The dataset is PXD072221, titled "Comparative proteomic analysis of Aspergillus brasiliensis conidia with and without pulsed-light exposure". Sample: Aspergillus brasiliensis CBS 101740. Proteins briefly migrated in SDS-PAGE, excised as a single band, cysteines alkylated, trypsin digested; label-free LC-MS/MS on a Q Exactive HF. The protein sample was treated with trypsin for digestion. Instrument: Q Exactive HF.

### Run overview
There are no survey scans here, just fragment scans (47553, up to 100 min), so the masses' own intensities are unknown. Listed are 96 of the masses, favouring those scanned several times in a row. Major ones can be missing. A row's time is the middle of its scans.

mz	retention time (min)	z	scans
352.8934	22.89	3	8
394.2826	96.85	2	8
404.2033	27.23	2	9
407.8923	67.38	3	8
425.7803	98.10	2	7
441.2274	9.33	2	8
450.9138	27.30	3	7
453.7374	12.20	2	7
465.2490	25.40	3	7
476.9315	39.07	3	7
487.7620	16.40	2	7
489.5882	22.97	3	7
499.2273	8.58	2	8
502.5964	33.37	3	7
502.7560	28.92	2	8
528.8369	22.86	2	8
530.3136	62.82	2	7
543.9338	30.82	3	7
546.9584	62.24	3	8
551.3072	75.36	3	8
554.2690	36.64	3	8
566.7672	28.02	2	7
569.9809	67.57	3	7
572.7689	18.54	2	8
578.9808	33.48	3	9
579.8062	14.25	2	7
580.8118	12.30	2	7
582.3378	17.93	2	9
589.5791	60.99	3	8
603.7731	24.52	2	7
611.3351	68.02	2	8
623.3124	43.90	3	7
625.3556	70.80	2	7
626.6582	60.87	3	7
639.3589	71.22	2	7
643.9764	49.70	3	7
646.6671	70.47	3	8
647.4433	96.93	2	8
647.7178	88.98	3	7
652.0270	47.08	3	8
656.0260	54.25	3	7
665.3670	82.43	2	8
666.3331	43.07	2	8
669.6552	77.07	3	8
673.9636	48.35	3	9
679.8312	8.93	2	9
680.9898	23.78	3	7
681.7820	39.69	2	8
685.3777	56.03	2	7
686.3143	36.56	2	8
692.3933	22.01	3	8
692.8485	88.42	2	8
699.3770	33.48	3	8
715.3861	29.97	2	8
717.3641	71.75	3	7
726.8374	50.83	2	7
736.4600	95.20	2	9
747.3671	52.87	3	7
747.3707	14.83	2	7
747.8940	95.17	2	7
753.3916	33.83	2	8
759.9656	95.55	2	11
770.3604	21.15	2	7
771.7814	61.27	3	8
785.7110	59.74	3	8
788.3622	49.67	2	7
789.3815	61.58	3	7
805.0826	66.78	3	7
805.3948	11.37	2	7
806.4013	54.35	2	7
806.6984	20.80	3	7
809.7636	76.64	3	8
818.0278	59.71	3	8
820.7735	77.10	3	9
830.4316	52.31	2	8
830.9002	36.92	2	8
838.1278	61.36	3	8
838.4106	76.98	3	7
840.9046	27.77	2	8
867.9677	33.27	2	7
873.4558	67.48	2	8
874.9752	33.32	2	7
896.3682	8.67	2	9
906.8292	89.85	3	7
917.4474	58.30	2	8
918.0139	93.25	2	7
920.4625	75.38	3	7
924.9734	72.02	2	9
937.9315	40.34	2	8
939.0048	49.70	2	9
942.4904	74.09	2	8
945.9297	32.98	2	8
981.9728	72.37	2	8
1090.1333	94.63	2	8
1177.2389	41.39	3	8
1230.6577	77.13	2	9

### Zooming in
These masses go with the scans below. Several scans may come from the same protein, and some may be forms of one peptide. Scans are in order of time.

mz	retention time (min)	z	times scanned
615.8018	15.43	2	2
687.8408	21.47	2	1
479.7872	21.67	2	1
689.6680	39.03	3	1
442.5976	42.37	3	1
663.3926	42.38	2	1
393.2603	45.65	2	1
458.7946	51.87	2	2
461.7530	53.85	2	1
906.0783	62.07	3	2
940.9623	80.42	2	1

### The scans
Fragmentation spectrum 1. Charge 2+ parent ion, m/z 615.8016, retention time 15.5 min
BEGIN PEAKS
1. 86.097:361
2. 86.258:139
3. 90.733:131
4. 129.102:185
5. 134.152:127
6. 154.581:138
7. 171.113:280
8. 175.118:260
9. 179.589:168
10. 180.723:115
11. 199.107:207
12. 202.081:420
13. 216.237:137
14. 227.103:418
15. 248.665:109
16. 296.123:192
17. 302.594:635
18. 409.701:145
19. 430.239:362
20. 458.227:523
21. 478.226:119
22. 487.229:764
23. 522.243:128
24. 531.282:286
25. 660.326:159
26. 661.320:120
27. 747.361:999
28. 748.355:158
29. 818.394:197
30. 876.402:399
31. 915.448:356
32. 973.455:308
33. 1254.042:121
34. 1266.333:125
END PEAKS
Candidate: LGSPESETPGTR
Reliability: 99%
Other possibilities: none close
Ions assigned:
y1: 175.118
y4: 430.239
y5: 531.282
y6: 660.326
y7: 747.361
y8: 876.402
y9: 973.455
y9^2: 487.229
b2: 171.113
y9-18^2: 478.226
internal TP: 199.107
internal PE: 227.103
Imm-L/I: 86.097

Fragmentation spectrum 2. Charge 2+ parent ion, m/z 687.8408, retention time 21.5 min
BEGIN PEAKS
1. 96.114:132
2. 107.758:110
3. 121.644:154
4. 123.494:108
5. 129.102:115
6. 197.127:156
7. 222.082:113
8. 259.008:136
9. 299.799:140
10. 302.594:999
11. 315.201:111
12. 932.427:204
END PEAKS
Candidate: ITVESTDEANPAK
Reliability: 60%
Other possibilities: none close
Ions assigned:
y3: 315.201
y9: 932.427
y1-18: 129.102
b2-18: 197.127

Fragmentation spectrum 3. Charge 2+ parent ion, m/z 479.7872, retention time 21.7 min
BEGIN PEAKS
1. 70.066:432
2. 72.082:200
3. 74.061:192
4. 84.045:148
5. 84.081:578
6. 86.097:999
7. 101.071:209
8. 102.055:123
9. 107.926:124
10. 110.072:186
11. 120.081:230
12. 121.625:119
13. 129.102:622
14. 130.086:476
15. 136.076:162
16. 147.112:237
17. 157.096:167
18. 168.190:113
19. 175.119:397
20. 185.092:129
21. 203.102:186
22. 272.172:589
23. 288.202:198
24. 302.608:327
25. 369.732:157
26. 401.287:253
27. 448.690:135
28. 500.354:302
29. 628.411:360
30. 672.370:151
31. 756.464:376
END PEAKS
Candidate: TTQQVLIR
Reliability: 99%
Other possibilities: none close
Ions assigned:
y1: 175.119
y2: 288.202
y3: 401.287
y4: 500.354
y5: 628.411
y6: 756.464
b2: 203.102
b2-18: 185.092
a1: 74.061
Imm-V: 72.082
Imm-Q-17: 84.045
Imm-L/I: 86.097
Imm-Q: 101.071

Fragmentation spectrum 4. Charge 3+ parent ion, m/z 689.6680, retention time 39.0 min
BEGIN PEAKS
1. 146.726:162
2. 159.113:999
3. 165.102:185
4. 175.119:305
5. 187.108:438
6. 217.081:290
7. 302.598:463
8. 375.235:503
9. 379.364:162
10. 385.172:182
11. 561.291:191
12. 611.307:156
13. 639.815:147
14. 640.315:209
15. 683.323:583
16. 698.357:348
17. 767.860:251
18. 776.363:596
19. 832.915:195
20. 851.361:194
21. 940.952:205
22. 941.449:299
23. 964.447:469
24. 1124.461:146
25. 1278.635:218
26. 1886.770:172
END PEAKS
Candidate: SVSELWSGTGVHEHADSLR
Reliability: 99%
Other possibilities: none close
Ions assigned:
y1: 175.119
y3: 375.235
y5: 561.291
y6: 698.357
y8: 964.447
y11^2: 611.307
y12: 1278.635
y12^2: 639.815
y13^2: 683.323
y14^2: 776.363
y15^2: 832.915
y17^2: 940.952
b2: 187.108
y14-17^2: 767.860
b4-18: 385.172
a2: 159.113
internal SE: 217.081
y12^2 iso1: 640.315
y17^2 iso1: 941.449

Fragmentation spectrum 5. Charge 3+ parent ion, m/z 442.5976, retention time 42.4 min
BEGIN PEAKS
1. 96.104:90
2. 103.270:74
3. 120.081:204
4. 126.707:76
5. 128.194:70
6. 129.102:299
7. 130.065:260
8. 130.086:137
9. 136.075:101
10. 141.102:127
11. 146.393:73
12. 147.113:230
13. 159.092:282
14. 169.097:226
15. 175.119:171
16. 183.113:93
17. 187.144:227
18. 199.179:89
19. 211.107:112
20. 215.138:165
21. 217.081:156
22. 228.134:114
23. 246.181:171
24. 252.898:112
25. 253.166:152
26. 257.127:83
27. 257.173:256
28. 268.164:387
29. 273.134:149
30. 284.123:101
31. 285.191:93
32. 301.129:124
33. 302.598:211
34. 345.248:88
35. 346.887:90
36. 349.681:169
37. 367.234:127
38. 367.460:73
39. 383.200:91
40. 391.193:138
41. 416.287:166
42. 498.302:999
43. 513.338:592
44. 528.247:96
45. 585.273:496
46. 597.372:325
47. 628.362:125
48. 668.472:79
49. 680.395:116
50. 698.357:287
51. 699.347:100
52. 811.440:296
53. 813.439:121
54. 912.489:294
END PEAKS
Candidate: IRLDVTDPAVVK
Reliability: 99%
Other possibilities: none close
Ions assigned:
y1: 147.113
y2: 246.181
y3: 345.248
y4: 416.287
y5: 513.338
y5^2: 257.173
y6: 628.362
b4: 498.302
b5: 597.372
b7: 813.439
y1-18: 129.102
y1-17: 130.086
b2-17: 253.166
internal PAV: 268.164
internal DPA: 284.123
internal PAVV: 367.234
Probable second peptide in the scan: INWTIIGHSER (3+), giving y1 175.119, b2 228.134, y3 391.193, y5 585.273, y6 698.357, y7 811.440, y8 912.489

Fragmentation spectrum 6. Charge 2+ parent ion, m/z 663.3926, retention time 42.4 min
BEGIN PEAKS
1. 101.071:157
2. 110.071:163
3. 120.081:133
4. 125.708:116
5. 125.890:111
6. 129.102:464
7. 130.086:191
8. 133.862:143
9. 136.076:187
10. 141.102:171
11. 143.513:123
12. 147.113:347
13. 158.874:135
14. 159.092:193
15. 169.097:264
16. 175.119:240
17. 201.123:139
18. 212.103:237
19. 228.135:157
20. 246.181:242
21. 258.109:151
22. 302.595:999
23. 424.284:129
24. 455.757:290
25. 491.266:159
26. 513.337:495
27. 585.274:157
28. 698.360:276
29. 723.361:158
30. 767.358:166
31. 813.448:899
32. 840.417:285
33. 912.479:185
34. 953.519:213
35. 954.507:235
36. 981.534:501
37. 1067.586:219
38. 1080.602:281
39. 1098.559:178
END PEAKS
Same neutral mass as scan 5, at another charge and at about the same time. Recurring here: that scan's b7, y1, y2 and y5.
Candidate: IRLDVTDPAVVK
Reliability: 90%
Other possibilities: none close
Ions assigned:
y1: 147.113
y2: 246.181
y5: 513.337
b7: 813.448
b8^2: 455.757
b9: 981.534
b9^2: 491.266
b10: 1080.602
y1-18: 129.102
y1-17: 130.086

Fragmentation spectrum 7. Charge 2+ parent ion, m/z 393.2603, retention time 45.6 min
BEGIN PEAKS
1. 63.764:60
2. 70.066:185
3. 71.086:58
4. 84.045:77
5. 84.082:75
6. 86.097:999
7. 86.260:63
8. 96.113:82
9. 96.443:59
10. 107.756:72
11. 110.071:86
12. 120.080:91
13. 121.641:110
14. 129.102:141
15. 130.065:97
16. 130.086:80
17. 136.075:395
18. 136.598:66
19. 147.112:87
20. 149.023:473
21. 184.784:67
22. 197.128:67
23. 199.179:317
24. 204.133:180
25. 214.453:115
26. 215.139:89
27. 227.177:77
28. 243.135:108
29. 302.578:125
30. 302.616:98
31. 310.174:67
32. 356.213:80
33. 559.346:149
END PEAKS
Candidate: LIELIGK
Reliability: 85%
Other possibilities: none close
Ions assigned:
y1: 147.112
y2: 204.133
y5: 559.346
b2: 227.177
b3: 356.213
y1-18: 129.102
y1-17: 130.086
a2: 199.179
internal IE-28: 215.139
internal IE: 243.135
Imm-E-18: 84.045
Imm-K-17: 84.082
Imm-L/I: 86.097

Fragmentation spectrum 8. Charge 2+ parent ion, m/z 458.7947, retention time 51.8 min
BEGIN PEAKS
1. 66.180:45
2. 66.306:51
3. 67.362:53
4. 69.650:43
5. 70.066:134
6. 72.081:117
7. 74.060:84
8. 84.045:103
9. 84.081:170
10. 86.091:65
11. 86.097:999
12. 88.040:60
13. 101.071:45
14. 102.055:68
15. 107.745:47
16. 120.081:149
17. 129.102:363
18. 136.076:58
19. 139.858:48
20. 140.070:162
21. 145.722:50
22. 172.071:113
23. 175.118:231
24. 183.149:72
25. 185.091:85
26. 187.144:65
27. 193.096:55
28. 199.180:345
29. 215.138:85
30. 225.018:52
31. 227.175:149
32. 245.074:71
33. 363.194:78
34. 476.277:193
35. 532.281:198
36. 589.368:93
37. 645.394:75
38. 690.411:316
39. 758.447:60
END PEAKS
Candidate: LLTLLSTR
Reliability: 99%
Other possibilities: none close
Ions assigned:
y1: 175.118
y3: 363.194
y4: 476.277
y5: 589.368
y6: 690.411
b2: 227.175
a2: 199.180
internal LT-28: 187.144
internal LT: 215.138
Imm-T: 74.060
Imm-L/I: 86.097

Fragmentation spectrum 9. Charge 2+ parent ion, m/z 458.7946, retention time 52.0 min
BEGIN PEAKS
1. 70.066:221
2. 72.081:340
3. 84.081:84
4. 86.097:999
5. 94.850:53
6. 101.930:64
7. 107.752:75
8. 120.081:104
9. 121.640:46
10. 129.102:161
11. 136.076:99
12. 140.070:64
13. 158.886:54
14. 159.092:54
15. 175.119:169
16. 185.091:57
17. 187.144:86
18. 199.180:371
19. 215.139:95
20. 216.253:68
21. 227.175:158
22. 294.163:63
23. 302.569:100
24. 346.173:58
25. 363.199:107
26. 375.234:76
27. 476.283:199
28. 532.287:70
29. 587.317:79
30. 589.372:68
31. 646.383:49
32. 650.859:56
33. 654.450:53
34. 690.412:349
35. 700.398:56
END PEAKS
The same precursor as scan 8 and at about the same time. Recurring here: that scan's b2, y1, y3, y4, y5 and y6.
Candidate: LLTLLSTR
Reliability: 99%
Other possibilities: none close
Ions assigned:
y1: 175.119
y3: 363.199
y4: 476.283
y5: 589.372
y6: 690.412
b2: 227.175
y3-17: 346.173
a2: 199.180
internal LT-28: 187.144
internal LT: 215.139
Imm-L/I: 86.097

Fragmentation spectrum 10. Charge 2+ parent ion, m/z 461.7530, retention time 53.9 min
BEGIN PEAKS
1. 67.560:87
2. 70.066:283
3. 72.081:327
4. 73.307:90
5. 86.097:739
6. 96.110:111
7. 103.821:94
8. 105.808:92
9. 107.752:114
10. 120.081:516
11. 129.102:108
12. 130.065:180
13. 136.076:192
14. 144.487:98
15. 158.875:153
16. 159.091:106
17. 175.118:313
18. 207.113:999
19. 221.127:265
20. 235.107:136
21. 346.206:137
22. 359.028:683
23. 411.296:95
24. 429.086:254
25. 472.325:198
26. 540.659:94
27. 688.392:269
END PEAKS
Candidate: SFTDALLR
Reliability: 90%
Other possibilities: none close
Ions assigned:
y1: 175.118
y4: 472.325
y6: 688.392
b2: 235.107
a2: 207.113
Imm-L/I: 86.097
Imm-F: 120.081

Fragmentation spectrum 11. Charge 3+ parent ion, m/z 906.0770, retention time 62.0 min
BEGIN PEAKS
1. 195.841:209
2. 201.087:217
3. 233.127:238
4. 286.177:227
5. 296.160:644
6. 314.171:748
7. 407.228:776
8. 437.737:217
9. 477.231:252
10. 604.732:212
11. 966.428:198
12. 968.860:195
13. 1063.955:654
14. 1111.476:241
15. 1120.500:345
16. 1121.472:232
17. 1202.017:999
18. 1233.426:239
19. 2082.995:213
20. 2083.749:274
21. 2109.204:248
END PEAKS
Candidate: [+42.0106]-ASIYIDEDVGRDDSTANGTESAPYK
Reliability: 60%
Other possibilities: none close
Ions assigned:
y3: 407.228
y20^2: 1063.955
y21^2: 1120.500
b2: 201.087
b3: 314.171
b4: 477.231
b3-18: 296.160
b21-17^2: 1111.476
a3: 286.177

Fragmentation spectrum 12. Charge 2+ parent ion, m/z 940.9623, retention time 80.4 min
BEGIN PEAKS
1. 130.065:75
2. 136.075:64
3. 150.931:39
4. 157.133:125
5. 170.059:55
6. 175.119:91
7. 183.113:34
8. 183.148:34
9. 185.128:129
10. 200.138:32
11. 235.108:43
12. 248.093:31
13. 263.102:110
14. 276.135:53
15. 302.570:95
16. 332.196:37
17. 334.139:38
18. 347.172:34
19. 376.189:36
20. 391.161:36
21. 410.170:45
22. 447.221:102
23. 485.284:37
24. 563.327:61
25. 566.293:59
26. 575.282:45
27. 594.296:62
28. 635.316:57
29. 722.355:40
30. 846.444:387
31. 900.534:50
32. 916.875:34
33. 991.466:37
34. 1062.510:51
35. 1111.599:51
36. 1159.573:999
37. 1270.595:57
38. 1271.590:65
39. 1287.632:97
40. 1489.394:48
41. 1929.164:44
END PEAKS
Candidate: ALFDFQPSEPGELQFR
Reliability: 99%
Other possibilities: none close
Ions assigned:
y1: 175.119
y4: 563.327
y7: 846.444
y9: 1062.510
y10: 1159.573
y11: 1287.632
b2: 185.128
b3: 332.196
b4: 447.221
b5: 594.296
b6: 722.355
y11-17: 1270.595
y11-18^2: 635.316
a2: 157.133
a5: 566.293
internal FD-28: 235.108
internal FD: 263.102
internal FQ: 276.135
internal LFD: 376.189
internal DFQ: 391.161
internal FDF: 410.170
y11-17 iso1: 1271.590

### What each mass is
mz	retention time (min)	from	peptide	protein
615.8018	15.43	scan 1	LGSPESETPGTR	asparagine--tRNA ligase (A0A1L9UV53)
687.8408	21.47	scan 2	ITVESTDEANPAK (uncertain)	Uncharacterized protein (A0A1L9UCU3), if the peptide is right
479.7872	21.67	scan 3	TTQQVLIR	D-xylose reductase [NAD(P)H] (A0A1L9U8C0)
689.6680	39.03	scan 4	SVSELWSGTGVHEHADSLR	Uncharacterized protein (A0A1L9ULB1)
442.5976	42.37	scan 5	IRLDVTDPAVVK	asparagine--tRNA ligase (A0A1L9UV53)
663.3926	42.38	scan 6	IRLDVTDPAVVK	asparagine--tRNA ligase (A0A1L9UV53)
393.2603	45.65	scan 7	LIELIGK	Class E vacuolar protein-sorting machinery protein HSE1 (A0A1L9V1P0)
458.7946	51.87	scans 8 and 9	LLTLLSTR	Class E vacuolar protein-sorting machinery protein HSE1 (A0A1L9V1P0)
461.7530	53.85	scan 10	SFTDALLR	Class E vacuolar protein-sorting machinery protein HSE1 (A0A1L9V1P0)
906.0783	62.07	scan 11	[+42.0106]-ASIYIDEDVGRDDSTANGTESAPYK (uncertain)	asparagine--tRNA ligase (A0A1L9UV53), if the peptide is right
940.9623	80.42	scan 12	ALFDFQPSEPGELQFR	Class E vacuolar protein-sorting machinery protein HSE1 (A0A1L9V1P0)

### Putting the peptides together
- Scans 1, 5 and 6: 2 peptides of asparagine--tRNA ligase (ASPBRDRAFT_37760, A0A1L9UV53). These scans cover residues 125-148 of its 571 residues. Scan 11 may belong here too.
- Scans 7, 8, 9, 10 and 12: 4 peptides of Class E vacuolar protein-sorting machinery protein HSE1 (ASPBRDRAFT_37047, A0A1L9V1P0). These scans cover residues 88-95, 223-238, 301-308 and 334-340 of its 612 residues.